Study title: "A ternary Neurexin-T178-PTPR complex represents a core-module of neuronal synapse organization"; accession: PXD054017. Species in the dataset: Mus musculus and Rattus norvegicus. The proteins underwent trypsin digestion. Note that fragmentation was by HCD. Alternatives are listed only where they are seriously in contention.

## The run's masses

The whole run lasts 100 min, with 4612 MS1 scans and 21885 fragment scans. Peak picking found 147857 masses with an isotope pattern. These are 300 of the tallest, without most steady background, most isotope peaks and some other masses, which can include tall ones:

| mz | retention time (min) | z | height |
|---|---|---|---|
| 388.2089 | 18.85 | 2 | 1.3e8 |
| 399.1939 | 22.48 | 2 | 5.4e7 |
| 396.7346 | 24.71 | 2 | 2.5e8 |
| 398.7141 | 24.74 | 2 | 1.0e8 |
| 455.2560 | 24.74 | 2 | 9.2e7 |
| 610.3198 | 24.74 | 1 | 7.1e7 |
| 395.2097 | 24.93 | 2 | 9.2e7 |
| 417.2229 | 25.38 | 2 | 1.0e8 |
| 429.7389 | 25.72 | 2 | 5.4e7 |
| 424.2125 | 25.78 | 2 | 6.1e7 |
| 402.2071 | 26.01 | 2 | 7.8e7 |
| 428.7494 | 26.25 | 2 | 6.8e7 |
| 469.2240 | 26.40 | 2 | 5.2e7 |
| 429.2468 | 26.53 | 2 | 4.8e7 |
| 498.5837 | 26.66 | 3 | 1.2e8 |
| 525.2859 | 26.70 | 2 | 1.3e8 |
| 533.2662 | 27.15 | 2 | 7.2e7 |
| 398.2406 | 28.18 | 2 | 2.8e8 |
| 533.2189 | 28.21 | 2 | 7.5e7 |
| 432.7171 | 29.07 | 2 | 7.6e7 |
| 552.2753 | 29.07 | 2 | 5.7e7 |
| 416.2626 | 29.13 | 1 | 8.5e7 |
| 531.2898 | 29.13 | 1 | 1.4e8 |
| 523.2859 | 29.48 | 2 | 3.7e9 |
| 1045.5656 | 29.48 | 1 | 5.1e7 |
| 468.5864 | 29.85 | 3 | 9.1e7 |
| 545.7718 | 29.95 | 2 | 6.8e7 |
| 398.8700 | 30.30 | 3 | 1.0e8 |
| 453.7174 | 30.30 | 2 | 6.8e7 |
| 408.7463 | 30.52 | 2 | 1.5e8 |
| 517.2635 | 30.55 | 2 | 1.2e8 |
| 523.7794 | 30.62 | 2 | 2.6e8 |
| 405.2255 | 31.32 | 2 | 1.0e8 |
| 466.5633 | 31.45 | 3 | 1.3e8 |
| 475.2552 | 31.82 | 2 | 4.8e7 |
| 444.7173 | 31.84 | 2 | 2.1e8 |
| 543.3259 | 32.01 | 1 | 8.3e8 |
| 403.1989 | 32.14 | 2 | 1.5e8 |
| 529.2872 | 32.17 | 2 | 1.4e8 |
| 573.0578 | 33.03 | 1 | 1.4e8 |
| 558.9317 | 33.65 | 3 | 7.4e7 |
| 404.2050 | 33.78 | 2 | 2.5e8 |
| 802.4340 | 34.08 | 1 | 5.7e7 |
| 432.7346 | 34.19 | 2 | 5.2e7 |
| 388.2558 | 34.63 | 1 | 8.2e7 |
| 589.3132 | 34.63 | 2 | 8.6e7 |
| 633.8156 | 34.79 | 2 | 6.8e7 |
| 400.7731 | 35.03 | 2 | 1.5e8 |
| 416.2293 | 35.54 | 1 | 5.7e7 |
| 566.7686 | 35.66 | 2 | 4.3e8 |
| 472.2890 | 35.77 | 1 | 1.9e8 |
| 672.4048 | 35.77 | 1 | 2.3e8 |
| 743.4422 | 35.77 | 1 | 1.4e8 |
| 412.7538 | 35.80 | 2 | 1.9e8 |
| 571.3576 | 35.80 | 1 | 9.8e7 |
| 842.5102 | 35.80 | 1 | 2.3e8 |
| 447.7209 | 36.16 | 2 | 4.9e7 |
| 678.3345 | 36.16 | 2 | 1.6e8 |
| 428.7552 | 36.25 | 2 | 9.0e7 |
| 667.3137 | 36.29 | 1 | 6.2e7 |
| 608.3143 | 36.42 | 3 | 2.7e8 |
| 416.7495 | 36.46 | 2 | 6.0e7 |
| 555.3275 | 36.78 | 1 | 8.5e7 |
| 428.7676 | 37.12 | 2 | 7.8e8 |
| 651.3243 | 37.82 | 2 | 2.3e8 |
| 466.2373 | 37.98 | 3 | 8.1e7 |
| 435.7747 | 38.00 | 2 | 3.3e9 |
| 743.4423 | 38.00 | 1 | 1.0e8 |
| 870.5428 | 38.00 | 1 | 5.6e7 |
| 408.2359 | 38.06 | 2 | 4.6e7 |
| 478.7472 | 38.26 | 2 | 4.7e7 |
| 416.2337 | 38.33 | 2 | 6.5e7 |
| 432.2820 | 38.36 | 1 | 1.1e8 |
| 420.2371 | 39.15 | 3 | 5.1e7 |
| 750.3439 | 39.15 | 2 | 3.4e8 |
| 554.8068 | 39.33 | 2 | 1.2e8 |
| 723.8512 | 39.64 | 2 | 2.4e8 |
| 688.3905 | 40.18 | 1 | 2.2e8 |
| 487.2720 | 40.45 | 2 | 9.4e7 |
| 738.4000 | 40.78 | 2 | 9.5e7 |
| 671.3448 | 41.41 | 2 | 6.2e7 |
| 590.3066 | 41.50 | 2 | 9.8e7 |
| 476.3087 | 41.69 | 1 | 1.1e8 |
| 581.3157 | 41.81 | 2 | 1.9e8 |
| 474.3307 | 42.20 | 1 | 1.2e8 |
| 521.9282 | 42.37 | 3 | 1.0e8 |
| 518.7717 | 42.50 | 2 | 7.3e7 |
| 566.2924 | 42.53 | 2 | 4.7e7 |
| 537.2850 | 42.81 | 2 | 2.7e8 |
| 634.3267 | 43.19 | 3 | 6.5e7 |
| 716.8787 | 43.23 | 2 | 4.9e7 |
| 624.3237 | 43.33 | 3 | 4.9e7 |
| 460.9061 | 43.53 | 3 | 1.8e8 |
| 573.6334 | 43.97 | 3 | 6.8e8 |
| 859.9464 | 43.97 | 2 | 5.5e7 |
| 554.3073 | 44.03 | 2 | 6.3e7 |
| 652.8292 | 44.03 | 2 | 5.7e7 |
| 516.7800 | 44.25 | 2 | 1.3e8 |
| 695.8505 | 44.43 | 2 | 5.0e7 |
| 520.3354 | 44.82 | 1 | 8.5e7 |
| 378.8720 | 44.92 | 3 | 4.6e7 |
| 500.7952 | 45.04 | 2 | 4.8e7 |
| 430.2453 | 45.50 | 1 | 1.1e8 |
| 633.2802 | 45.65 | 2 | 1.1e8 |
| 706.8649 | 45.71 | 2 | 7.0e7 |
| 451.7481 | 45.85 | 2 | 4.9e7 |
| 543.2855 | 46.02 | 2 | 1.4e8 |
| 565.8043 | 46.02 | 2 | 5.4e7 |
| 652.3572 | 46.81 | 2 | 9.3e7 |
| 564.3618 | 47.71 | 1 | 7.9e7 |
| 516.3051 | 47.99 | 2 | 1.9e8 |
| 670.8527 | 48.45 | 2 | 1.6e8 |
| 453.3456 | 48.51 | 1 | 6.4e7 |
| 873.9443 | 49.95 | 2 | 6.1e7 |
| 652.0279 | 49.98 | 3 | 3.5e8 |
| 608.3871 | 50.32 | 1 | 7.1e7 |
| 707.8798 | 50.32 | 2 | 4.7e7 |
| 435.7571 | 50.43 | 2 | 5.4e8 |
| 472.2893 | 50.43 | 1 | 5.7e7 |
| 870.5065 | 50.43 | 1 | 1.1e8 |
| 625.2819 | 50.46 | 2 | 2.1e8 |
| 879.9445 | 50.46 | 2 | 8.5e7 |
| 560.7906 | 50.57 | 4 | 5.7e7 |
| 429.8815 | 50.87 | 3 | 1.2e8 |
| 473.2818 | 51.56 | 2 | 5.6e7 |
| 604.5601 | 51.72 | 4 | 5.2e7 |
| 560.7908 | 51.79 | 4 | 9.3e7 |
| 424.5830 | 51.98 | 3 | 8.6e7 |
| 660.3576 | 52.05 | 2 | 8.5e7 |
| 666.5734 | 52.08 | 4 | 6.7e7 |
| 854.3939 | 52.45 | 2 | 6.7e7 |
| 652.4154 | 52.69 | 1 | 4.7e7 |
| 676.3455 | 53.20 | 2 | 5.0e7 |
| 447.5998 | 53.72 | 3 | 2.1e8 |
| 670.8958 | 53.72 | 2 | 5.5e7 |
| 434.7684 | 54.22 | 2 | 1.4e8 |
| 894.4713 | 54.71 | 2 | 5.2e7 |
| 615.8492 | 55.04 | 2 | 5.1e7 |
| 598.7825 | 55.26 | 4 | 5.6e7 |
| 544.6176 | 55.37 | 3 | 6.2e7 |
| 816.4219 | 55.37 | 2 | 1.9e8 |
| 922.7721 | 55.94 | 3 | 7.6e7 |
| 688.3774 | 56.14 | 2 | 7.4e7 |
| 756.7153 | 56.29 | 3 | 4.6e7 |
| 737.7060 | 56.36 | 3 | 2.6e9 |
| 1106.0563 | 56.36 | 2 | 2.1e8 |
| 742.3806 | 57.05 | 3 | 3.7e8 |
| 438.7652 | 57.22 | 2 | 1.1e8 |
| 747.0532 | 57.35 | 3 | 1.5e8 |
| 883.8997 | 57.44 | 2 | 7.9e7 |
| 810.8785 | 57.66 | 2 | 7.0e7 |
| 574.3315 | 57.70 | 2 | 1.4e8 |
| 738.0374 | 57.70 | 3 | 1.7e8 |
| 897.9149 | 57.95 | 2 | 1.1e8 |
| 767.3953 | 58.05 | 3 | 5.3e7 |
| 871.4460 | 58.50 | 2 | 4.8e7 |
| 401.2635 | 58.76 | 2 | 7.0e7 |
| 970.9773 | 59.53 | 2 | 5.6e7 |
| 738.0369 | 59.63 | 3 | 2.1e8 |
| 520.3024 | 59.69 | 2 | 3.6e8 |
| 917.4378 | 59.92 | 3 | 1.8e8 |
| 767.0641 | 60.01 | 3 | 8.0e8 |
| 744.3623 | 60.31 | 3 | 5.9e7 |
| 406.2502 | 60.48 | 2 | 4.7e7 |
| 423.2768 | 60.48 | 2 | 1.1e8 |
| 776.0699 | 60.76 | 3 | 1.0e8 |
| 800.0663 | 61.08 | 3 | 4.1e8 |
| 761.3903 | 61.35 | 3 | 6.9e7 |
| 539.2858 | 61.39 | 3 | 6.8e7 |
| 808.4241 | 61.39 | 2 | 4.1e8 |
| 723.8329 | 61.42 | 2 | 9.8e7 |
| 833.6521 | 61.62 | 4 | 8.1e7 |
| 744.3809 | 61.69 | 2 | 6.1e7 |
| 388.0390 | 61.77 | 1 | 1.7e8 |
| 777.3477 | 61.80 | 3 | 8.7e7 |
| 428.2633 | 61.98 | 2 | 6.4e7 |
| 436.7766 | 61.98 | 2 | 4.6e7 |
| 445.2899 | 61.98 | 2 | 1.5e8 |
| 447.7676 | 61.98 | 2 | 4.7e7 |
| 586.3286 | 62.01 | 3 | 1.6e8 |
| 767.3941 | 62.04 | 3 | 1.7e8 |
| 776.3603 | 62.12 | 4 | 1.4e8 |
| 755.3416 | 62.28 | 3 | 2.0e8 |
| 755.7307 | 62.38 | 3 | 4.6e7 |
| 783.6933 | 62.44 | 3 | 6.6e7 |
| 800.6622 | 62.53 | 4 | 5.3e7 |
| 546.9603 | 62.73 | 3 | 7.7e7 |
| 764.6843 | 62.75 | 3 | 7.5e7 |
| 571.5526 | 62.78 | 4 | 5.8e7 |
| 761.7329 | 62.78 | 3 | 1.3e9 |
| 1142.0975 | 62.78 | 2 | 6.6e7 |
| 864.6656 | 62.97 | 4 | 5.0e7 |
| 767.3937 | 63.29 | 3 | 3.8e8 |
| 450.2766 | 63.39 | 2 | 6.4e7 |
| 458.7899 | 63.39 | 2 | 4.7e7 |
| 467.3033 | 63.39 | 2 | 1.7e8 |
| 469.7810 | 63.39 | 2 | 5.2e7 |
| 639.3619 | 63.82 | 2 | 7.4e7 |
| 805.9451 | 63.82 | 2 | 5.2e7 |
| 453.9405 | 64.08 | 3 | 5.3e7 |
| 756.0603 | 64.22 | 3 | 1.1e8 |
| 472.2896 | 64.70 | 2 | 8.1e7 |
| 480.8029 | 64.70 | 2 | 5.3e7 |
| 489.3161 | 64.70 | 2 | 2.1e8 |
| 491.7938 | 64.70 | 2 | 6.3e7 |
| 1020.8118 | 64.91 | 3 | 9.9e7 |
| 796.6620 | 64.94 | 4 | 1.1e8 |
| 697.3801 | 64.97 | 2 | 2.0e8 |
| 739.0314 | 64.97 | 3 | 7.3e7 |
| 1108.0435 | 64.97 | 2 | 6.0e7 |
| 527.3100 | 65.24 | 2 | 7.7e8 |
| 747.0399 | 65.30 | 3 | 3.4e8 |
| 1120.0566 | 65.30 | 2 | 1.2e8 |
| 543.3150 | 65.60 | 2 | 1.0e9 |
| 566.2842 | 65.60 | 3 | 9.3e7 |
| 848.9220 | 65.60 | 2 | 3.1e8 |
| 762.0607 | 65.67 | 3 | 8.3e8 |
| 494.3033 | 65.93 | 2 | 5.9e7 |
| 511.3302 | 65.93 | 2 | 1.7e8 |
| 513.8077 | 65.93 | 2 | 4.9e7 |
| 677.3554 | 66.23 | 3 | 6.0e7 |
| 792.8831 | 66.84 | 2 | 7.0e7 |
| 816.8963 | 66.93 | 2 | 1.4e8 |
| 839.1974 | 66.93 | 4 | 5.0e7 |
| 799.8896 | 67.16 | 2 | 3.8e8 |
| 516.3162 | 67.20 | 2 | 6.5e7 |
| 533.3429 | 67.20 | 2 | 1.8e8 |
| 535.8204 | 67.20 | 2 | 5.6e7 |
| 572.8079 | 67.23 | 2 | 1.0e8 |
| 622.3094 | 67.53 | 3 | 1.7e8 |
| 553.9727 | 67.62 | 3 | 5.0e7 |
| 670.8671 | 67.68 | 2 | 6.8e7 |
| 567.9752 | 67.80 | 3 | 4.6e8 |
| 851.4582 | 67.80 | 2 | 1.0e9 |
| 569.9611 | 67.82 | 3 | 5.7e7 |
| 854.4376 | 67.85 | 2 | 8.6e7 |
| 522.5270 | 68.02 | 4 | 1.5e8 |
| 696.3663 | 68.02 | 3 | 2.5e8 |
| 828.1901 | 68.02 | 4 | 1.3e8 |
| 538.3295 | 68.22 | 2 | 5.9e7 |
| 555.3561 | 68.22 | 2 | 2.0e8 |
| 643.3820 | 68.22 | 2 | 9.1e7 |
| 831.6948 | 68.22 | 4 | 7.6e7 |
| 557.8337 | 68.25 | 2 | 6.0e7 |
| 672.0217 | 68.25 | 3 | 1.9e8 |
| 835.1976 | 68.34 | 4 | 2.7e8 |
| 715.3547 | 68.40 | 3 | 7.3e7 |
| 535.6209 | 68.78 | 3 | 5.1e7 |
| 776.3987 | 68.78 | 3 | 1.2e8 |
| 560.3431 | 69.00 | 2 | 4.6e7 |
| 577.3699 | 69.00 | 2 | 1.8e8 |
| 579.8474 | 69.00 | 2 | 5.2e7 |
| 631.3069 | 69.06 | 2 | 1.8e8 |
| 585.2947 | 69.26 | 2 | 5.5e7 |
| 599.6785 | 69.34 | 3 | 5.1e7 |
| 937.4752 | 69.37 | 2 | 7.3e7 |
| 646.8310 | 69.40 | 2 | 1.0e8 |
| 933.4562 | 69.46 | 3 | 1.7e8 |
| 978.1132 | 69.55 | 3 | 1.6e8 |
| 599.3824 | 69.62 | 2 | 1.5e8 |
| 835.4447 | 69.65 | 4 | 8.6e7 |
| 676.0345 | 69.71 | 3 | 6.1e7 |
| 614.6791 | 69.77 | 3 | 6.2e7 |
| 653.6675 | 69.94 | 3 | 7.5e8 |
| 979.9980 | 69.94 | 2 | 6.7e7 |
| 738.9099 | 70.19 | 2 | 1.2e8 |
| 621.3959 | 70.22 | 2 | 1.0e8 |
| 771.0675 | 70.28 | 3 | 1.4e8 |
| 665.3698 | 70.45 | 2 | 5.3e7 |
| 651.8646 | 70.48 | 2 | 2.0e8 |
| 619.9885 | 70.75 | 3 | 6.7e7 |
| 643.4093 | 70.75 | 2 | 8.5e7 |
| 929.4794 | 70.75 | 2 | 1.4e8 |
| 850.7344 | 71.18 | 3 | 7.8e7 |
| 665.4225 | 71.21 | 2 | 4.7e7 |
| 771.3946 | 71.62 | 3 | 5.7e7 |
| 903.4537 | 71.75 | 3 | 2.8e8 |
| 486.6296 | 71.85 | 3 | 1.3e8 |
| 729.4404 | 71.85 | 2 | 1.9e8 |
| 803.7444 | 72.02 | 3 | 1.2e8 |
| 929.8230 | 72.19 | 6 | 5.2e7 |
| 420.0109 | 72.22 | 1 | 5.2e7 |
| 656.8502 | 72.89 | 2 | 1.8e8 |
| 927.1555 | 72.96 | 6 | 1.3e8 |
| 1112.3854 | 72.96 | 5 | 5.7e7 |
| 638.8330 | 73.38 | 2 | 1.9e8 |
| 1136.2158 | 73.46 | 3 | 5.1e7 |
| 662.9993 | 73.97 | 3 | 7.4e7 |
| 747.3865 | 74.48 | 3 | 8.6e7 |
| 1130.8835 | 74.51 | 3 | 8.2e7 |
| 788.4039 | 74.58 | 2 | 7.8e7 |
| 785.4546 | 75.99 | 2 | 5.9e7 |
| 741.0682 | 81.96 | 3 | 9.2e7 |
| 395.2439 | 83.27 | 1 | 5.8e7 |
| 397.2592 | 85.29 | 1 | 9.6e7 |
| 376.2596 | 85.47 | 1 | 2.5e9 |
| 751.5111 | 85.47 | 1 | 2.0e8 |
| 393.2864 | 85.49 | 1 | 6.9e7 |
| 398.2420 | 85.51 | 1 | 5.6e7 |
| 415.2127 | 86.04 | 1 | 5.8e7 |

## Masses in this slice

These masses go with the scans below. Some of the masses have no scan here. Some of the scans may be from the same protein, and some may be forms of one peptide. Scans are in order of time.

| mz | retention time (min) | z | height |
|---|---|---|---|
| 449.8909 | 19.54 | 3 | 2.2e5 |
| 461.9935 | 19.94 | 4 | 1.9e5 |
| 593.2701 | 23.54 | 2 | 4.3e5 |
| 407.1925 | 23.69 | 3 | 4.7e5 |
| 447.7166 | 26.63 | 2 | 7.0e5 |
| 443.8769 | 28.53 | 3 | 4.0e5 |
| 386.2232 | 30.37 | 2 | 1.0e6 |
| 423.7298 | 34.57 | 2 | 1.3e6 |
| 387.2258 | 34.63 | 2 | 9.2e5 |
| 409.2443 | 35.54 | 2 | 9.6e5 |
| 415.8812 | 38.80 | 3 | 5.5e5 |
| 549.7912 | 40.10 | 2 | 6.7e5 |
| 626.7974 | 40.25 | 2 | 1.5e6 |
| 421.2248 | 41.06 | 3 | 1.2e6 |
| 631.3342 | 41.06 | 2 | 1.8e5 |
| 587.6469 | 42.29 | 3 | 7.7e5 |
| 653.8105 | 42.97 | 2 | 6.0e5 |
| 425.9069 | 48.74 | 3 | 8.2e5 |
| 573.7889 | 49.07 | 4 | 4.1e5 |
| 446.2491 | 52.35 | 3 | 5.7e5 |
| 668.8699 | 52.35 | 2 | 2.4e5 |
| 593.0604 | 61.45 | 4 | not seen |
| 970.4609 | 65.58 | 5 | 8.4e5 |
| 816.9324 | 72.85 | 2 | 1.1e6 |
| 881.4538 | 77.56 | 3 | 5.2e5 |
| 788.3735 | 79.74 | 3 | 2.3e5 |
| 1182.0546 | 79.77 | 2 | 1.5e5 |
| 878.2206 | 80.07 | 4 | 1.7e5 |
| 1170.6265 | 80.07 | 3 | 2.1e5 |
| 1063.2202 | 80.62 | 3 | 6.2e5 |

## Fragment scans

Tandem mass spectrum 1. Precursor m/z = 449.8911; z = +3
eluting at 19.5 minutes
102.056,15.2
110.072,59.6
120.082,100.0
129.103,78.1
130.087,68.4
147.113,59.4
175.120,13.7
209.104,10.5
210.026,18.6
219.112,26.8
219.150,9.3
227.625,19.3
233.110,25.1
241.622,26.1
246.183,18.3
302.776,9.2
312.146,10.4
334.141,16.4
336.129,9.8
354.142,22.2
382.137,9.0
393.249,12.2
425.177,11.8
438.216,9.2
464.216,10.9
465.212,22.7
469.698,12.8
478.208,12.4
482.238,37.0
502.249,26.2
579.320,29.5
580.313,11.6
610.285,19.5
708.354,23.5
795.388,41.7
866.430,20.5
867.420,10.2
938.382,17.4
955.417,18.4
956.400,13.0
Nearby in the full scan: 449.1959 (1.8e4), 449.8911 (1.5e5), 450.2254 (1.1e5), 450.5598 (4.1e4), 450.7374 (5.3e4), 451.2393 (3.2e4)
Fragment ions:
y1 +K 147.11
y2 +V 246.18
y3 +F 393.25
y5 +GE 579.32
y6 +E 708.35
y7 +S 795.39
y8 +A 866.43
y9^2 +H 502.25
y11^2 +SE 610.29
b4 482.24
b4^2 241.62
b9 955.42
b9^2 478.21
y1-H2O 129.10
y1-NH3 130.09
b4-NH3 465.21
b4-NH3^2 233.11
b6-NH3^2 312.15
b9-NH3 938.38
b9-NH3^2 469.70
internal HA 209.10
internal GEF 334.14
internal SEH 354.14
internal SEHA 425.18
imm E 102.06
imm H 110.07
imm F 120.08
ID: KSEHASEGEFVK (0.99)
From: Basigin (Bsg, P26453, Rattus norvegicus)

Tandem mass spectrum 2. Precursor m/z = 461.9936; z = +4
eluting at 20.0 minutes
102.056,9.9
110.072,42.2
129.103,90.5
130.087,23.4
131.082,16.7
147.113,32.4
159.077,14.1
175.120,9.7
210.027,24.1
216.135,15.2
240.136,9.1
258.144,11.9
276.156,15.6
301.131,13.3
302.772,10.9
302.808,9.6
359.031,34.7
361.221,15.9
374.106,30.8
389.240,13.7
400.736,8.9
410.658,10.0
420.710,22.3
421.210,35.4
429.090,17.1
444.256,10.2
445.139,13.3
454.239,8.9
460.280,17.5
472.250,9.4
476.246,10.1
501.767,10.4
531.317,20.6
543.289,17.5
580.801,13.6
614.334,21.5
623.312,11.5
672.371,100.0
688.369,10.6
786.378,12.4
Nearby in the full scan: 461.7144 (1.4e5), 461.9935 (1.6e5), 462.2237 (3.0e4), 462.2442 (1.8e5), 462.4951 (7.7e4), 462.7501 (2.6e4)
Fragment ions:
y1 +R 175.12
y3 +VS 361.22
y4 +D 476.25
y6 +PV 672.37
y7^2 +K 400.74
y8^2 +S 444.26
y9^2 +D 501.77
y11^2 +SA 580.80
b4 472.25
b5 +A 543.29
b6 +A 614.33
b2-NH3 240.14
b4-H2O 454.24
ID: KQQSAAASADSKPVDVSR (0.99)
From: Aminoacyl tRNA synthetase complex-interacting multifunctional protein 1 (Aimp1, Q4G079, Rattus norvegicus)

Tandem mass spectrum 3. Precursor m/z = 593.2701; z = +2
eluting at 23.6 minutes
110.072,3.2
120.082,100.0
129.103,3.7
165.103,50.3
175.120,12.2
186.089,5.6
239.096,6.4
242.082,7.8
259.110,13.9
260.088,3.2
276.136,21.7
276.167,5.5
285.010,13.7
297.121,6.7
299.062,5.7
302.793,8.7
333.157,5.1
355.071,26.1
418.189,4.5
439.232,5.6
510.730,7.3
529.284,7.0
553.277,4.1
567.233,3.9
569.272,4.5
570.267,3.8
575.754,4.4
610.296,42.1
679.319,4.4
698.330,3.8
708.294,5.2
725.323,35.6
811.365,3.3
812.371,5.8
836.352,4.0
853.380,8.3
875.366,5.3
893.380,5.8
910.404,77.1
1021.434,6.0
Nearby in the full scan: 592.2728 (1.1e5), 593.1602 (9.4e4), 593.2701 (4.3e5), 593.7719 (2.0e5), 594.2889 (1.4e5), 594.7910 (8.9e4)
Fragment ions:
y1 +R 175.12
y2 +T 276.17
y3 +Y 439.23
y4 +N 553.28
y5 +G 610.30
y6 +N[Deamidated] 725.32
y7 +Q 853.38
y8 +G 910.40
b2 +FQ 276.14
b3 +G 333.16
y6-NH3 708.29
y7-NH3 836.35
y7-H2O^2 418.19
y8-NH3 893.38
y9-NH3 1021.43
y9-H2O^2 510.73
b2-NH3 259.11
internal QG 186.09
imm F 120.08
ID: FQGQN[Deamidated]GNYTR (0.99)
From: Large ribosomal subunit protein bL17m (Mrpl17, Q9D8P4, Mus musculus)

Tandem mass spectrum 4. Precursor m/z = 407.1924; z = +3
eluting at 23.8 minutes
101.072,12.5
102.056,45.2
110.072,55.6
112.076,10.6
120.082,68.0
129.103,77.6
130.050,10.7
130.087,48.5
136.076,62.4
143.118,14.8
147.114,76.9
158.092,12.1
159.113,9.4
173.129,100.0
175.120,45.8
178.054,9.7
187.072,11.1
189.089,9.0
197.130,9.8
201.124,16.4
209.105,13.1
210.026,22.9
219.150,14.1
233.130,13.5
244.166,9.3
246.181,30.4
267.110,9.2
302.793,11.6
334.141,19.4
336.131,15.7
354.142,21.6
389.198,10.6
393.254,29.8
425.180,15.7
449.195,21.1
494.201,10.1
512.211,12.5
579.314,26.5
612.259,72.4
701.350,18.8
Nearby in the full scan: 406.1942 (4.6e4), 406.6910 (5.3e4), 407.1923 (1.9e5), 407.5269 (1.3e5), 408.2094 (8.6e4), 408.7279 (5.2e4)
Against scan 1, the neutral mass is about 128.10 Da lighter. The peaks in common include scan 1's y1, y2, y3 and y5. Moved by the same mass: that scan's b4 to 354.14 (b3 here).
Fragment ions:
y1 +K 147.11
y2 +V 246.18
y3 +F 393.25
y3^2 197.13
y5 +GE 579.31
b3 +SEH 354.14
b4 +A 425.18
b5 +S 512.21
y1-H2O 129.10
y1-NH3 130.09
y7-H2O^2 389.20
b3-H2O 336.13
b5-H2O 494.20
a2 189.09
internal GEF 334.14
imm E 102.06
imm H 110.07
imm F 120.08
ID: SEHASEGEFVK (0.99)
From: Basigin (Bsg, P26453, Rattus norvegicus)

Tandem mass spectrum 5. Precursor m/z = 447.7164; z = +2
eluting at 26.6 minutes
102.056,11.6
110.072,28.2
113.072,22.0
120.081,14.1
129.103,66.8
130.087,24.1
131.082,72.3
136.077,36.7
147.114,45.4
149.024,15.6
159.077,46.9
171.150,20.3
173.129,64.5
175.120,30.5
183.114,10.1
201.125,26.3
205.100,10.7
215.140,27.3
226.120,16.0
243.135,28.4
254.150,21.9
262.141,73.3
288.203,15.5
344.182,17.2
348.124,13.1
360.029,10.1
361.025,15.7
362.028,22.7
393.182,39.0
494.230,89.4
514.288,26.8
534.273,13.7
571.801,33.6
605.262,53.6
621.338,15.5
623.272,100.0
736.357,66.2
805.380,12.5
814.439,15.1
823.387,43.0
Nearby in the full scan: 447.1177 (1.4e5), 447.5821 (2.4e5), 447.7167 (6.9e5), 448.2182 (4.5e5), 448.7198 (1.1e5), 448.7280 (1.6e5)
Fragment ions:
y1 +K 147.11
y2 +D 262.14
y3 +M 393.18
y4 +T 494.23
y5 +E 623.27
y6 +L 736.36
y7 +S 823.39
b2 +AS 159.08
y1-H2O 129.10
y1-NH3 130.09
y5-H2O 605.26
y7-H2O 805.38
b3-H2O 254.15
a2 131.08
internal SL-CO 173.13
internal SL-H2O 183.11
internal SL 201.13
internal LE-CO 215.14
internal LE 243.14
internal LET 344.18
internal TMD 348.12
imm E 102.06
ID: ASLETMDK (0.99)
From: Fatty-acid amide hydrolase 1 (Faah, P97612, Rattus norvegicus)

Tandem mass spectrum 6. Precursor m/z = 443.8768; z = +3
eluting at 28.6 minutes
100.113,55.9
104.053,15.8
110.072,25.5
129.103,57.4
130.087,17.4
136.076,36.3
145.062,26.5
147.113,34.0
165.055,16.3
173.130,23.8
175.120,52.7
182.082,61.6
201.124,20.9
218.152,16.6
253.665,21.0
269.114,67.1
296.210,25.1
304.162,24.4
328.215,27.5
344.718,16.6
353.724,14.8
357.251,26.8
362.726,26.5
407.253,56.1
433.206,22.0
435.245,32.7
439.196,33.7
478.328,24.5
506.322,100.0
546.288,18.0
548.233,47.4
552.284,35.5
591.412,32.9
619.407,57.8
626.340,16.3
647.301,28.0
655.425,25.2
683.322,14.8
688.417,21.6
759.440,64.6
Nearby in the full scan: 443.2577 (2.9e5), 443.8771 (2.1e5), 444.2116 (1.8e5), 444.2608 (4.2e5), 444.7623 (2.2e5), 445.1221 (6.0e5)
Fragment ions:
y1 +R 175.12
y2 +E 304.16
y3 +E 433.21
y4 +D 548.23
y5 +V 647.30
b4 439.20
b5 +I 552.28
b6 +M 683.32
imm M 104.05
imm H 110.07
ID: TAHEIMVDEER (0.99)
From: Large ribosomal subunit protein uL1m (Mrpl1, D3ZFE9, Rattus norvegicus)

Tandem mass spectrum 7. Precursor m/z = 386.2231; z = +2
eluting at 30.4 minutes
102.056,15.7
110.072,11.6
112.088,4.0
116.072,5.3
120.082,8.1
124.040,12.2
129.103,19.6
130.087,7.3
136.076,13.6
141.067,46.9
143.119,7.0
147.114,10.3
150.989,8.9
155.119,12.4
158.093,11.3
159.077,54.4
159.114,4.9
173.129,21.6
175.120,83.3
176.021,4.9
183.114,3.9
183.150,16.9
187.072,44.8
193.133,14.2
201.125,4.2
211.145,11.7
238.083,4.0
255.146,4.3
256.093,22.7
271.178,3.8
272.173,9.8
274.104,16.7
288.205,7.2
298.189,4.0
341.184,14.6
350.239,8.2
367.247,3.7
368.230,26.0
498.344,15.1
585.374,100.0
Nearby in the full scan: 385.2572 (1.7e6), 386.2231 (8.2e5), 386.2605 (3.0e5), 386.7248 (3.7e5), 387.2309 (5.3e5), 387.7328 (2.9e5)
Fragment ions:
y1 +R 175.12
y2 +I 288.21
y4 +IP 498.34
y5 +S 585.37
b2 +GE 187.07
b3 +S 274.10
y1-NH3 158.09
y2-NH3 271.18
y3-H2O 367.25
y3-NH3 368.23
b3-H2O 256.09
a2 159.08
internal SI-CO 173.13
internal SI-H2O 183.11
internal IP-CO 183.15
internal SI 201.13
internal IP 211.15
imm E 102.06
imm R-NH3 112.09
ID: GESIPIR (0.55)
From: Vacuolar protein sorting-associated protein 26B (Vps26b, Q8C0E2, Mus musculus) (or a close relative), if the peptide is right

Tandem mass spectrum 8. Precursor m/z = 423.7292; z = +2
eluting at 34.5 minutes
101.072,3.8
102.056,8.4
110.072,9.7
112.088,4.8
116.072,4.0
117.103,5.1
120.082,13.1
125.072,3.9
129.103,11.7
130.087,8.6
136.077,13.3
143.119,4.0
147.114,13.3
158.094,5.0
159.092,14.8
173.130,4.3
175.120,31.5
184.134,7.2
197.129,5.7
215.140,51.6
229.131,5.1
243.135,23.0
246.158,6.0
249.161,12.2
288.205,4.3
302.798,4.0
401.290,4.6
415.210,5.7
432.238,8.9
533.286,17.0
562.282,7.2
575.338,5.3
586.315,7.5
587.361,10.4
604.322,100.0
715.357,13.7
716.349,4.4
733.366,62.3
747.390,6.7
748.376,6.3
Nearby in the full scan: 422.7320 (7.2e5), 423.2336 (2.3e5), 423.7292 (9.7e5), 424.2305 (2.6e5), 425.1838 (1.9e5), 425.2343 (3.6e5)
Fragment ions:
y1 +R 175.12
y2 +A 246.16
y3 +W 432.24
y4 +T 533.29
y5 +A 604.32
y6 +E 733.37
b2 +IE 243.14
y1-NH3 158.09
y2-NH3 229.13
y5-H2O 586.32
y6-H2O 715.36
a2 215.14
imm E 102.06
imm R-NH3 112.09
imm W 159.09
ID: IEATWAR (0.99)
From: Large ribosomal subunit protein bL17m (Mrpl17, Q9D8P4, Mus musculus)

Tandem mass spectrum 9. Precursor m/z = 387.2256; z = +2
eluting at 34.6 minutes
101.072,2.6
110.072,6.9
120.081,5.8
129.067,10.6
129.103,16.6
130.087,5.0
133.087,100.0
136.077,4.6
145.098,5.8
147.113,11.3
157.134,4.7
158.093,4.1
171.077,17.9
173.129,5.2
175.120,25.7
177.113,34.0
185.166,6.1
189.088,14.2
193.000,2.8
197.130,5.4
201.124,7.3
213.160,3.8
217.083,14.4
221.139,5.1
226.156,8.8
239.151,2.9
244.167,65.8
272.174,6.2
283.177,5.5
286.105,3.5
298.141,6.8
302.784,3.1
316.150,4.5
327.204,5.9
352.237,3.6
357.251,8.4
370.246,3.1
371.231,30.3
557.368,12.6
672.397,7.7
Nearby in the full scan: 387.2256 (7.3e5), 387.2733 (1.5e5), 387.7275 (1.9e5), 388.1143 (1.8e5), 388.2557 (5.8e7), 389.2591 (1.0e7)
Fragment ions:
y1 +K 147.11
y2 +P 244.17
y3 +L 357.25
y5 +SL 557.37
y6 +D 672.40
b2 +TD 217.08
y1-H2O 129.10
y1-NH3 130.09
y2-H2O 226.16
b3-H2O 286.11
a2 189.09
internal DSL-H2O 298.14
internal DSL 316.15
ID: TDSLLPK (0.99)
From: Large ribosomal subunit protein uL1m (Mrpl1, D3ZFE9, Rattus norvegicus)

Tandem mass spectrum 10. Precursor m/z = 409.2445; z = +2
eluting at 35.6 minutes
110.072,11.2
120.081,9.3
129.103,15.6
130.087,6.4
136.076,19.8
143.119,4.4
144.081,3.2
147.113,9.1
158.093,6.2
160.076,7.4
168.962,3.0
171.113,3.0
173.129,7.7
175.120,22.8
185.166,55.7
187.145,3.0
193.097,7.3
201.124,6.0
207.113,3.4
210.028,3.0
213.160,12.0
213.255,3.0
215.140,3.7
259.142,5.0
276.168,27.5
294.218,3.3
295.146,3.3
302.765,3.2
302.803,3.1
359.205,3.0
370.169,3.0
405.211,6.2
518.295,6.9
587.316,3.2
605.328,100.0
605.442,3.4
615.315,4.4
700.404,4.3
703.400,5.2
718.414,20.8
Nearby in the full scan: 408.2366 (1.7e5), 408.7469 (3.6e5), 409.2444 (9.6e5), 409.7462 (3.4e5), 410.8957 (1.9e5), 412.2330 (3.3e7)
Fragment ions:
y1 +R 175.12
y2 +T 276.17
y3 +E 405.21
y4 +L 518.30
y5 +S 605.33
y6 +L 718.41
b2 +VL 213.16
y1-NH3 158.09
y2-NH3 259.14
y5-H2O 587.32
y6-H2O 700.40
a2 185.17
internal LS-CO 173.13
internal LS 201.12
ID: VLSLETR (0.90); VLSIETR (0.10)
From: Noelin-3 (Olfm3, P63056, Mus musculus) (or a close relative)

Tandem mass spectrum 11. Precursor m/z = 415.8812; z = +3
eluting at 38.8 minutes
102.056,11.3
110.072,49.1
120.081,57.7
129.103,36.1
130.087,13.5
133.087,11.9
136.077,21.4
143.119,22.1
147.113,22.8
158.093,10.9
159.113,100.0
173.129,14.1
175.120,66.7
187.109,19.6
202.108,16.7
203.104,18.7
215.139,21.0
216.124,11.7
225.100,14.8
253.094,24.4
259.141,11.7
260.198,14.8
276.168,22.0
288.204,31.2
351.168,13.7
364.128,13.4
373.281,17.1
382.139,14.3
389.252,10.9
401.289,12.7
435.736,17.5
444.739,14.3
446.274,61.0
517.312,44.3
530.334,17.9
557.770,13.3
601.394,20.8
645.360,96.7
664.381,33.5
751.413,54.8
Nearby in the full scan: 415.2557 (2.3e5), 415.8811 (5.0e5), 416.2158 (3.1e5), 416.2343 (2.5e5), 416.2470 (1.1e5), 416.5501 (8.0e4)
Fragment ions:
y1 +R 175.12
y2 +T 276.17
y3 +L 389.25
y4 +G 446.27
y5 +A 517.31
y6 +F 664.38
y7 +S 751.41
y8^2 +H 444.74
y1-NH3 158.09
y2-NH3 259.14
y8-H2O^2 435.74
y10-H2O^2 557.77
a2 215.14
internal HS 225.10
internal DH 253.09
internal EDH-H2O 364.13
internal EDH 382.14
imm E 102.06
imm H 110.07
imm F 120.08
ID: LEDHSFAGLTR (0.99)
From: RCG46435, isoform CRA_a (Lrrn2, A6IC64, Rattus norvegicus)

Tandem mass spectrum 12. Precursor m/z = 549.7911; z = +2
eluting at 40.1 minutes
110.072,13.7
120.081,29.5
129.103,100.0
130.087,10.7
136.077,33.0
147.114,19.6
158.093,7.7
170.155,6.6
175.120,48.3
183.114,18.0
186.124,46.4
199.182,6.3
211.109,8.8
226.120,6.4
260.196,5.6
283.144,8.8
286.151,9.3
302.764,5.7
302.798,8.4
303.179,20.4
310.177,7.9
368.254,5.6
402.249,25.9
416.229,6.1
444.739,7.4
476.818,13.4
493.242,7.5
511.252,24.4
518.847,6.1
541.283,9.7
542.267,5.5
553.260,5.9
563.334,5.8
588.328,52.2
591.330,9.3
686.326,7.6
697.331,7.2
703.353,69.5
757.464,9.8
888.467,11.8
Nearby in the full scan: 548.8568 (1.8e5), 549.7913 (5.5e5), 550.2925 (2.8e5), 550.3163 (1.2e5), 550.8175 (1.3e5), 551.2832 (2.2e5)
Fragment ions:
y1 +R 175.12
y2 +Q 303.18
y3 +V 402.25
y4 +W 588.33
y5 +D 703.35
y6^2 +K 416.23
y7 +G 888.47
y7^2 444.74
b2 +[Gln->pyro-Glu]-QV 211.11
b5 +GKD 511.25
b6 +W 697.33
y1-NH3 158.09
y2-NH3 286.15
y5-NH3 686.33
b5-H2O 493.24
a2 183.11
precursor-NH3^2 541.28
internal GK 186.12
ID: [Gln->pyro-Glu]-QVGKDWVQR (0.99)
From: Cholesterol 24-hydroxylase (Cyp46a1, Q9WVK8, Mus musculus)

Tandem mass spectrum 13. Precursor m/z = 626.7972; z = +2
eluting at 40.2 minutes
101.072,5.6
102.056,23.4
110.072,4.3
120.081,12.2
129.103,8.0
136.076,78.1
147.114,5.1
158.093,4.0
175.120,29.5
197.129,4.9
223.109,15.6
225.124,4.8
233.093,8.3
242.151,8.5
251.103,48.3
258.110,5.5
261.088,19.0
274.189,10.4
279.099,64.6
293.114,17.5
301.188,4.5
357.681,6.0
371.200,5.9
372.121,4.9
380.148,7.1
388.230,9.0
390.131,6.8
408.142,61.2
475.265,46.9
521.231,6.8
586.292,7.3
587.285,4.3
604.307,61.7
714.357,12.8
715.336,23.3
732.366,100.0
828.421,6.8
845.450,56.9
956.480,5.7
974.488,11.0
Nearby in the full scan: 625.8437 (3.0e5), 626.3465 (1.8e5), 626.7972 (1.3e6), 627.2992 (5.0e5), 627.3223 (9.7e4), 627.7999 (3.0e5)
Fragment ions: no assignments
ID: no reliable match

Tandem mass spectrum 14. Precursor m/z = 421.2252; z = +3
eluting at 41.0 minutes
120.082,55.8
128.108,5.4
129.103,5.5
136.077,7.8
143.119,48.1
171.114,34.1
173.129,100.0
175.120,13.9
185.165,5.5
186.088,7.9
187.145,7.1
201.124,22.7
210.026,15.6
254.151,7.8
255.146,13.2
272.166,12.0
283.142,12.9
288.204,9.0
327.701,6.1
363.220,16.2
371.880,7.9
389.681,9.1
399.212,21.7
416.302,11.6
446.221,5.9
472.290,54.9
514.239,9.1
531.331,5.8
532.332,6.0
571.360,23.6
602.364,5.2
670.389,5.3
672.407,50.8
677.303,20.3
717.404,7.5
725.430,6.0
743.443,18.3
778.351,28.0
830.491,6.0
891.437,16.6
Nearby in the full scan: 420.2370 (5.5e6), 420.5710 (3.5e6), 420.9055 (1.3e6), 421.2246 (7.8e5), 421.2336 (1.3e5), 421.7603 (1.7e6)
Fragment ions:
y1 +R 175.12
y3 +HS 399.21
y4 +D 514.24
y5 +Y 677.30
y6 +T 778.35
y6^2 389.68
y7 +L 891.44
y7^2 446.22
b2 +SL 201.12
b3-H2O 254.15
a2 173.13
imm Y 136.08
ID: SLAVLTYDHSR (0.99)
From: Receptor-type tyrosine-protein phosphatase N2 (Ptprn2, Q63475, Rattus norvegicus)
Probable co-eluting peptide: VATVSLPR/2 at m/z 421.76, with b2 171.11, y4 472.29, y5 571.36, y6 672.41, y7 743.44

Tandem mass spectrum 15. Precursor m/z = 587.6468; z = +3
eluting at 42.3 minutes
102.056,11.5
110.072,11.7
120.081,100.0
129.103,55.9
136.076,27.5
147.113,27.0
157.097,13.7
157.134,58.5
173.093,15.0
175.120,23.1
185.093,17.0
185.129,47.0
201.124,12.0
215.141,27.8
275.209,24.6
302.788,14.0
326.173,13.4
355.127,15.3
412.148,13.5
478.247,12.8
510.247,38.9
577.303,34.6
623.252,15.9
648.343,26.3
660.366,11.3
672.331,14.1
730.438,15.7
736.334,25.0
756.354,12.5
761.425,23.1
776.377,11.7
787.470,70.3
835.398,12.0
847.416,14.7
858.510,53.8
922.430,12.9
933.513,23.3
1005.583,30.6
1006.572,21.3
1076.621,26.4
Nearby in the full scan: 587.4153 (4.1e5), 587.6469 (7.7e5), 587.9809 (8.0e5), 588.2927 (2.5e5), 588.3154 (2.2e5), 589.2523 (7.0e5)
Fragment ions:
y1 +K 147.11
y2 +K 275.21
y8 787.47
y9 +A 858.51
y10 +F 1005.58
y11 +A 1076.62
b2 +IA 185.13
b8 756.35
y1-H2O 129.10
a2 157.13
imm E 102.06
imm F 120.08
ID: IAEENGAAFAGGADLVKK (0.90)
From: Large ribosomal subunit protein uL1m (Mrpl1, D3ZFE9, Rattus norvegicus)

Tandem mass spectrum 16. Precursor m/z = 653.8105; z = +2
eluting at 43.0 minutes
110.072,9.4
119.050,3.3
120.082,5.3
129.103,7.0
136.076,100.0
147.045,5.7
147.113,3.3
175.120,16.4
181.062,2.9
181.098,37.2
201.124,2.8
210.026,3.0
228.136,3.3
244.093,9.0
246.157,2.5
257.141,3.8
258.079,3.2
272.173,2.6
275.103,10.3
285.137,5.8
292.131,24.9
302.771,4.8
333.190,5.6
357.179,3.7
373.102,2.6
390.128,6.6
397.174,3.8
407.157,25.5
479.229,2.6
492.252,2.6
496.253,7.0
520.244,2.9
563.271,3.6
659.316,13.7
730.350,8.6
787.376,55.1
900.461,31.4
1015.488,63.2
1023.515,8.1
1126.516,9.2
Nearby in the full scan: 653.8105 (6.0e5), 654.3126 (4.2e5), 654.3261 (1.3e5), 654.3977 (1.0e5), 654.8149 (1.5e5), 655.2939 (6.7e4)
Fragment ions:
y1 +R 175.12
y2 +A 246.16
y3 +S 333.19
y4 +Y 496.25
y5 +Y 659.32
y6 +A 730.35
y7 +G 787.38
y8 +L 900.46
y9 +D 1015.49
b2 +YQ 292.13
b3 +D 407.16
b4 +L 520.24
y4-NH3 479.23
y10-NH3 1126.52
y10-H2O^2 563.27
b2-NH3 275.10
b3-NH3 390.13
internal QD 244.09
internal QDL 357.18
imm Y 136.08
ID: YQDLGAYYSAR (0.99)
From: NADH dehydrogenase [ubiquinone] 1 beta subcomplex subunit 10 (Ndufb10, A6HCX0, Rattus norvegicus)

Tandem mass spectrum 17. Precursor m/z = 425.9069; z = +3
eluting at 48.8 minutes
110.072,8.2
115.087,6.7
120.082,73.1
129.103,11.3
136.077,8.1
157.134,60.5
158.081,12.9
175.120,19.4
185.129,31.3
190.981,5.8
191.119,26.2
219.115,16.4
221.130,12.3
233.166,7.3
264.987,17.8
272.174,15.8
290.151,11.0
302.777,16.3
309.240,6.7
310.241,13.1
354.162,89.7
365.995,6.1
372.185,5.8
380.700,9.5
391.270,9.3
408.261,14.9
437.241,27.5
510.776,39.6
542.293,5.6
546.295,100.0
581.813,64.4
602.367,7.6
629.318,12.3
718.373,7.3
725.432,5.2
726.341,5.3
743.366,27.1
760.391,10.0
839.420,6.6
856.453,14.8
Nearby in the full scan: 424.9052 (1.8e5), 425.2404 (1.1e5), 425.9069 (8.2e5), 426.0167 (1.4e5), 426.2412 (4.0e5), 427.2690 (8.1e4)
Fragment ions:
y1 +R 175.12
y2 +P 272.17
y6 760.39
y6^2 380.70
y7^2 +L 437.24
y8^2 +F 510.78
y9^2 +A 546.30
y10^2 +A 581.81
b2 +LA 185.13
y4-NH3 542.29
y5-NH3 629.32
y6-NH3 743.37
y6-NH3^2 372.19
y7-NH3 856.45
a2 157.13
internal AF-CO 191.12
internal AF 219.12
internal AAF 290.15
imm F 120.08
ID: LAAFLNSMRPR (0.99)
From: Fatty-acid amide hydrolase 1 (Faah, P97612, Rattus norvegicus)

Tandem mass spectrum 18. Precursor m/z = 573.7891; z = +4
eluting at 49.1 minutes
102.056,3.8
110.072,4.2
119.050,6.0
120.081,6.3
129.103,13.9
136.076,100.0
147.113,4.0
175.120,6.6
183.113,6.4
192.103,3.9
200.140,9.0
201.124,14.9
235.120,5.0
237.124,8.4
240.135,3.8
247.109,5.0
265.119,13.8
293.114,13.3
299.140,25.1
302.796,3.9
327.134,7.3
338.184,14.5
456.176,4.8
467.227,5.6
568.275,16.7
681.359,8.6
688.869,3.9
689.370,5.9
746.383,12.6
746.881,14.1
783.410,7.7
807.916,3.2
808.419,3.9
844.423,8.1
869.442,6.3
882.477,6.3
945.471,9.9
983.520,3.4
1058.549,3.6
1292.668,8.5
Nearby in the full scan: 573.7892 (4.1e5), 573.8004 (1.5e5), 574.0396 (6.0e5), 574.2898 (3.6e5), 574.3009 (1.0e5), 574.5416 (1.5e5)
Fragment ions:
y1 +R 175.12
y2 +Y 338.18
y3 +E 467.23
y4 +T 568.28
y5 +L 681.36
y6 +Y 844.42
y7 +T 945.47
y8 +L 1058.55
y10 +PH 1292.67
y14^2 869.44
b2 +YY 327.13
b3 +E 456.18
a2 299.14
internal PH 235.12
internal TY-CO 237.12
internal TY-H2O 247.11
internal TY 265.12
internal YE 293.11
imm E 102.06
imm H 110.07
imm Y 136.08
ID: YYEVSTEKPHLTYLTEYR (0.99)
From: Coronin (Coro2a, A0A0G2QC56, Rattus norvegicus)

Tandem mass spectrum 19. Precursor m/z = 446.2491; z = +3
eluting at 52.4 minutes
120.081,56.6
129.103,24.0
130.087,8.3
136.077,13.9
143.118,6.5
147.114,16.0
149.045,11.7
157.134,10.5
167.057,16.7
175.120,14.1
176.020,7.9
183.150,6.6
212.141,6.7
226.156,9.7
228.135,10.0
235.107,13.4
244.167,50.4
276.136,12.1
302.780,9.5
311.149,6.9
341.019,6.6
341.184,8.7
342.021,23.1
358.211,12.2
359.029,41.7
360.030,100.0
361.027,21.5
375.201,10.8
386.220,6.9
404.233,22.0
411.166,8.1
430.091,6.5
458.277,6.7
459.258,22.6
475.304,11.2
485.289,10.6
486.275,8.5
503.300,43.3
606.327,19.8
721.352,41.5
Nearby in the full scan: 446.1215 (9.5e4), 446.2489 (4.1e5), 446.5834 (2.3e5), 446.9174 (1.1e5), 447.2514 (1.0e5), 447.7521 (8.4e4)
Fragment ions:
y1 +K 147.11
y2 +P 244.17
y3 +N 358.21
y4 +T 459.26
y5 +F 606.33
y6 +D 721.35
b3 +KFQ 404.23
b4 +V 503.30
y1-H2O 129.10
y1-NH3 130.09
y2-H2O 226.16
y3-NH3 341.18
b3-H2O 386.22
b4-H2O 485.29
b4-NH3 486.28
a4 475.30
internal QV 228.14
internal FQ 276.14
internal FQV 375.20
imm F 120.08
ID: KFQVLDFTNPK (0.99)
From: Large ribosomal subunit protein uL1m (Mrpl1, D3ZFE9, Rattus norvegicus)

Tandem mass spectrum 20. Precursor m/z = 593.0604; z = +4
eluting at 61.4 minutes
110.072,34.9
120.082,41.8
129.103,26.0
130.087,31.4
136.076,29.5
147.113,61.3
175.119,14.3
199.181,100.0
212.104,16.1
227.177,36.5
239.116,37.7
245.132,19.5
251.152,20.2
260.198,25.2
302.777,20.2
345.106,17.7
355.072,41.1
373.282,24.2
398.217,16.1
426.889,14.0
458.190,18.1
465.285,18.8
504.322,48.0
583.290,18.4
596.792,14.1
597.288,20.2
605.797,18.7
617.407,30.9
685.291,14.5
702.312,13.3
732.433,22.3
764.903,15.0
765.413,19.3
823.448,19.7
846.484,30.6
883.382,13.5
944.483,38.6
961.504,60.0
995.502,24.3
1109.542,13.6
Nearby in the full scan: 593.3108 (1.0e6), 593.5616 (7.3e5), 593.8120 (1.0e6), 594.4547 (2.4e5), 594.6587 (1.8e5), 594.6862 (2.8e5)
Fragment ions: no assignments
ID: unassigned

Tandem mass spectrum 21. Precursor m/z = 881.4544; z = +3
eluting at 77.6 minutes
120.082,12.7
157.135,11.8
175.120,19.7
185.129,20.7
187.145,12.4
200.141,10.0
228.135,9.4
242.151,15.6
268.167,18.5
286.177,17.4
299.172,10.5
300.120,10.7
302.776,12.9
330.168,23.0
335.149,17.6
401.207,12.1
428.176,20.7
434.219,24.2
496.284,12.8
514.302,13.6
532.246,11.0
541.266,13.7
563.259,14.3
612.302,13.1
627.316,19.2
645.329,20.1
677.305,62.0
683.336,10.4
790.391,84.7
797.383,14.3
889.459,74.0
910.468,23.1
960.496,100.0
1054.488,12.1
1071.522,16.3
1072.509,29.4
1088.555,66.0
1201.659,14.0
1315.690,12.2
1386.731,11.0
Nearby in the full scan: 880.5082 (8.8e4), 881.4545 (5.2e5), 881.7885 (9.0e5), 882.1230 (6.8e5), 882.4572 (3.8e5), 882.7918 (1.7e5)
Fragment ions:
y1 +R 175.12
y2 +C[Carbamidomethyl] 335.15
y3 +V 434.22
y4 +E 563.26
y5 +N 677.31
y6 +I 790.39
y7 +V 889.46
y8 +A 960.50
y9 +Q 1088.56
y11 +NL 1315.69
y12 +A 1386.73
b2 +IA 185.13
b3 +T 286.18
b6 +LDM 645.33
b10 1072.51
y9-NH3 1071.52
b3-H2O 268.17
b5-H2O 496.28
b6-H2O 627.32
b10-H2O 1054.49
a2 157.14
internal NL-CO 200.14
internal NL 228.14
internal QL 242.15
internal ANL 299.17
internal PSD 300.12
internal TLD 330.17
internal ATLD 401.21
internal PSDQ 428.18
internal PSDQL 541.27
internal PSDQLA 612.30
ID: IATLDMPSDQLAANLQAVINEVC[Carbamidomethyl]R (0.99)
From: Large ribosomal subunit protein uL1m (Mrpl1, D3ZFE9, Rattus norvegicus)

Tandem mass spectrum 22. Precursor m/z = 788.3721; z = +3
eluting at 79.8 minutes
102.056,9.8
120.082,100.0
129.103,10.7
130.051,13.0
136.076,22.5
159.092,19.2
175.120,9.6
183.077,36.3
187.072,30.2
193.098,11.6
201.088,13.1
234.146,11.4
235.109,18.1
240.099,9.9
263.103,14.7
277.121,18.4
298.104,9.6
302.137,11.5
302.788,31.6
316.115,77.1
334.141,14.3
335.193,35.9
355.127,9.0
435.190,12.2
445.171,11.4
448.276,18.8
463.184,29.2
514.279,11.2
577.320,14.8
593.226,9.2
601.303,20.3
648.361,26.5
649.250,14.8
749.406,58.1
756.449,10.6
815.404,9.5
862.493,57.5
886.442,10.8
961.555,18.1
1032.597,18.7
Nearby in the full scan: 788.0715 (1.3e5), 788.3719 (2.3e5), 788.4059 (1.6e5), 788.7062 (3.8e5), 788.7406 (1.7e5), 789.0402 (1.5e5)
Fragment ions:
y2 +SK 234.15
y3 +T 335.19
y4 +I 448.28
y5 +E 577.32
y6 +A 648.36
y7 +T 749.41
y8 +L 862.49
y9 +V 961.56
y10 +A 1032.60
y16^2 886.44
b1 +[Acetyl]-S 130.05
b2 +A 201.09
b3 +D 316.12
b4 +F 463.18
b6 +EG 649.25
y1-H2O 129.10
y3-H2O^2 159.09
b2-H2O 183.08
b3-H2O 298.10
b4-H2O 445.17
a1 102.06
a4 435.19
internal AD 187.07
internal DF-CO 235.11
internal DF 263.10
internal FE 277.12
internal TAE 302.14
internal ADF 334.14
imm F 120.08
imm Y 136.08
ID: [Acetyl]-SADFEGYEQDFAVLTAEITSK (0.99)
From: Vesicle transport through interaction with t-SNAREs homolog 1A (Vti1a, Q9JI51, Rattus norvegicus)

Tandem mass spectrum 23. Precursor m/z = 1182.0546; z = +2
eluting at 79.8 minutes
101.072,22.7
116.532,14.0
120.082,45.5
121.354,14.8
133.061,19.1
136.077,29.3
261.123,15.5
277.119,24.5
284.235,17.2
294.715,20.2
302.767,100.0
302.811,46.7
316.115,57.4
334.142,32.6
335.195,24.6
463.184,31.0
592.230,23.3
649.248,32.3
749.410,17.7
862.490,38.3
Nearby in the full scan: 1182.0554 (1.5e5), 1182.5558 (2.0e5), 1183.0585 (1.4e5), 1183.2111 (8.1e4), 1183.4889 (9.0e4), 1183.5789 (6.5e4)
The same neutral mass as scan 22, in a different charge state and at about the same time. Shared peaks include scan 22's b3, b4, b6, y3, y7 and y8.
Fragment ions:
y3 +TSK 335.20
y7 749.41
y8 +L 862.49
b3 +[Acetyl]-SAD 316.12
b4 +F 463.18
b5 +E 592.23
b6 +G 649.25
internal FE 277.12
internal ADF 334.14
imm Q 101.07
imm F 120.08
imm Y 136.08
ID: [Acetyl]-SADFEGYEQDFAVLTAEITSK (0.90)
From: Vesicle transport through interaction with t-SNAREs homolog 1A (Vti1a, Q9JI51, Rattus norvegicus)

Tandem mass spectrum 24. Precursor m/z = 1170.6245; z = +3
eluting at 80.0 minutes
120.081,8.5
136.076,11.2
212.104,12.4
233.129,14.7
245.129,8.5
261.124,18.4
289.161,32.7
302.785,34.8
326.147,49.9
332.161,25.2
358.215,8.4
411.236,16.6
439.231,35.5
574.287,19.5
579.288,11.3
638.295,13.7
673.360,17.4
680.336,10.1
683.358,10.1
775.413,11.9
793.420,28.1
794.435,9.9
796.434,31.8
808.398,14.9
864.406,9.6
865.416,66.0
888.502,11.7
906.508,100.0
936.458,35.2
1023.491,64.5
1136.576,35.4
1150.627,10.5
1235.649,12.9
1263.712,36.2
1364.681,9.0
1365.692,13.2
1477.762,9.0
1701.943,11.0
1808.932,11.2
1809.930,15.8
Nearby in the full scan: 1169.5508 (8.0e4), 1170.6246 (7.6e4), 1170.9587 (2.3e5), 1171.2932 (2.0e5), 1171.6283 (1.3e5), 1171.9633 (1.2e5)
Fragment ions:
y3 +GGR 289.16
y6 +FSD 638.30
y8 +GL 808.40
y9 +G 865.42
y10 +A 936.46
y11 +S 1023.49
y12 +L 1136.58
y13 +V 1235.65
y14 +E 1364.68
y15 +L 1477.76
y18 +PYA 1808.93
b6 579.29
b7 +T 680.34
b8 +L 793.42
b9 +I 906.51
b11 +PF 1150.63
b12 +L 1263.71
b16 1701.94
b8-H2O 775.41
b9-H2O 888.50
internal PN 212.10
internal PY-CO 233.13
internal PF 245.13
internal PY 261.12
internal PNN 326.15
internal PYA 332.16
internal IPF 358.22
internal LPNN 439.23
internal PYALE 574.29
internal PYALEV 673.36
imm F 120.08
imm Y 136.08
y14 13C 1365.69
y18 13C 1809.93
ID: LEAAGHTLIPFLPNNIPYALEVLSAGGLFSDGGR (0.99)
From: Fatty-acid amide hydrolase 1 (Faah, P97612, Rattus norvegicus)

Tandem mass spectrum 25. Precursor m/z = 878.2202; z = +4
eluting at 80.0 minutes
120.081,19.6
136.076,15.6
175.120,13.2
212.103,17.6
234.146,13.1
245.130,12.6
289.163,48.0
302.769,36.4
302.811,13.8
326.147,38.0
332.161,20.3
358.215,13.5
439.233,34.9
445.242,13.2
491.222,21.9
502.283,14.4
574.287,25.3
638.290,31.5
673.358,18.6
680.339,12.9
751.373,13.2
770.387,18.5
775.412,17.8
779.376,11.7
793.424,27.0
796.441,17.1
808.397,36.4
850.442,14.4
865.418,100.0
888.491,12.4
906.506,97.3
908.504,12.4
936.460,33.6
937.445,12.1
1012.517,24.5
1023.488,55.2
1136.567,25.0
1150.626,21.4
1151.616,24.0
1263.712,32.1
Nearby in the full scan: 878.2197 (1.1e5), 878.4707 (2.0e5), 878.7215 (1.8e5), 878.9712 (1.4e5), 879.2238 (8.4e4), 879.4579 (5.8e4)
Same neutral mass as scan 24, at another charge and at about the same time. The peaks in common include that scan's b12, y3, y6, y8, y9, y10, y11 and y12.
Fragment ions:
y1 +R 175.12
y3 +GG 289.16
y5 +SD 491.22
y6 +F 638.29
y7 +L 751.37
y8 +G 808.40
y9 +G 865.42
y10 +A 936.46
y11 +S 1023.49
y12 +L 1136.57
b7 680.34
b8 +L 793.42
b9 +I 906.51
b10^2 +P 502.28
b11 +F 1150.63
b12 +L 1263.71
b8-H2O 775.41
b9-H2O 888.49
internal PN 212.10
internal PF 245.13
internal PNN 326.15
internal PYA 332.16
internal IPF 358.22
internal LPNN 439.23
internal IPYA 445.24
internal PYALE 574.29
internal PYALEV 673.36
imm F 120.08
imm Y 136.08
ID: LEAAGHTLIPFLPNNIPYALEVLSAGGLFSDGGR (0.90)
From: Fatty-acid amide hydrolase 1 (Faah, P97612, Rattus norvegicus)

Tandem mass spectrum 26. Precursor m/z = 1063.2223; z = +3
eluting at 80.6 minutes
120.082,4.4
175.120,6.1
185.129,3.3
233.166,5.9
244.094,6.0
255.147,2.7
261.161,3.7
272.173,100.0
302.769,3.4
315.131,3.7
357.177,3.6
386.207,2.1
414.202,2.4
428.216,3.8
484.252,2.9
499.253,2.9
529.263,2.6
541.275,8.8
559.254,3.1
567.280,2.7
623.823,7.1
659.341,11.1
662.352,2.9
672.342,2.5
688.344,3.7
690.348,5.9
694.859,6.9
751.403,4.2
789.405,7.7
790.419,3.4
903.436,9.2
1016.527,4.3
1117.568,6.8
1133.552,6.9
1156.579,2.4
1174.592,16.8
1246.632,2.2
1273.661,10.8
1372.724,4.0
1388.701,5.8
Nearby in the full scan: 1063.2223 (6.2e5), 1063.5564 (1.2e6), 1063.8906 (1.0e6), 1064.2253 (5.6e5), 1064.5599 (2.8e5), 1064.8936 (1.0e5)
Fragment ions:
y1 +R 175.12
y7 789.41
y10 +E[Carbamidomethyl]GT 1133.55
y10^2 567.28
y11 +L 1246.63
y11^2 623.82
y12^2 +A 659.34
y13 +A 1388.70
y13^2 694.86
y23^2 1273.66
y7-H2O^2 386.21
internal LE[Carbamidomethyl]G 357.18
internal QGLE 428.22
ID: TLQGLEIELQSQLSMKAALE[Carbamidomethyl]GTLAETEAR (0.30)
From: Keratin, type I cytoskeletal 19 (Krt19, P19001, Mus musculus) (or a close relative), if the peptide is right

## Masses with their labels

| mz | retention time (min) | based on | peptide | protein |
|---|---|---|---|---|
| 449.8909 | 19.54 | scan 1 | KSEHASEGEFVK | Bsg |
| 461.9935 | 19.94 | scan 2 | KQQSAAASADSKPVDVSR | Aimp1 |
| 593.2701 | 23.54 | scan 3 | FQGQN[Deamidated]GNYTR | Mrpl17 |
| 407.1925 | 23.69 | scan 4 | SEHASEGEFVK | Bsg |
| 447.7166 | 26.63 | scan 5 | ASLETMDK | Faah |
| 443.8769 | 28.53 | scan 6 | TAHEIMVDEER | Mrpl1 |
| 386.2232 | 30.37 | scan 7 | GESIPIR (uncertain) | Vps26b (or a close relative), if the peptide is right |
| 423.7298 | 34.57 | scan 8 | IEATWAR | Mrpl17 |
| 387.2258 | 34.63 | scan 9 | TDSLLPK | Mrpl1 |
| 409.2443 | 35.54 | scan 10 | VLSLETR | Olfm3 (or a close relative) |
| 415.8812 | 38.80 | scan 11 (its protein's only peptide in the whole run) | LEDHSFAGLTR | Lrrn2 (rests on one peptide) |
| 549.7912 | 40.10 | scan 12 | [Gln->pyro-Glu]-QVGKDWVQR | Cyp46a1 |
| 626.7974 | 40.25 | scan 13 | no label | - |
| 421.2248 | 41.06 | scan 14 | SLAVLTYDHSR | Ptprn2 |
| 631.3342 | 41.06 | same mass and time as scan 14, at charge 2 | SLAVLTYDHSR | Ptprn2 |
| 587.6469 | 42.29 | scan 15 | IAEENGAAFAGGADLVKK | Mrpl1 |
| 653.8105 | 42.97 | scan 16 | YQDLGAYYSAR | Ndufb10 |
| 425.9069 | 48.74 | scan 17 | LAAFLNSMRPR | Faah |
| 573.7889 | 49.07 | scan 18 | YYEVSTEKPHLTYLTEYR | Coro2a |
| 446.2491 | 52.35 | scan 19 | KFQVLDFTNPK | Mrpl1 |
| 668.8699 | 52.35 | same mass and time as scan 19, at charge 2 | KFQVLDFTNPK | Mrpl1 |
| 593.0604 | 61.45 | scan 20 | no label | - |
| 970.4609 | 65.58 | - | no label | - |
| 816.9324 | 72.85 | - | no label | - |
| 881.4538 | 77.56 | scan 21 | IATLDMPSDQLAANLQAVINEVC[Carbamidomethyl]R | Mrpl1 |
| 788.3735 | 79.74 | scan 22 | [Acetyl]-SADFEGYEQDFAVLTAEITSK | Vti1a |
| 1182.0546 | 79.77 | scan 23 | [Acetyl]-SADFEGYEQDFAVLTAEITSK | Vti1a |
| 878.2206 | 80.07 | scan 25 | LEAAGHTLIPFLPNNIPYALEVLSAGGLFSDGGR | Faah |
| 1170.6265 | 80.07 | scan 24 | LEAAGHTLIPFLPNNIPYALEVLSAGGLFSDGGR | Faah |
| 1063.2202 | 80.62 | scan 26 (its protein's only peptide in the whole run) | TLQGLEIELQSQLSMKAALE[Carbamidomethyl]GTLAETEAR (only a guess) | Krt19 (or a close relative), if the peptide is right (rests on one peptide) |

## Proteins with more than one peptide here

- Scans 1 and 4: 2 peptides of Basigin (Bsg, P26453, Rattus norvegicus). These scans cover residues 228-239 of its 388 residues.
- Scans 3 and 8: 2 peptides of Large ribosomal subunit protein bL17m (Mrpl17, Q9D8P4, Mus musculus). These scans cover residues 42-48 and 97-106 of its 176 residues.
- Scans 5, 17, 24 and 25: 3 peptides of Fatty-acid amide hydrolase 1 (Faah, P97612, Rattus norvegicus). These scans cover residues 50-57, 353-386 and 429-439 of its 579 residues.
- Scans 6, 9, 15, 19 and 21: 5 peptides of Large ribosomal subunit protein uL1m (Mrpl1, D3ZFE9, Rattus norvegicus). These scans cover residues 137-147, 198-215, 268-278, 286-309 and 336-342 of its 350 residues.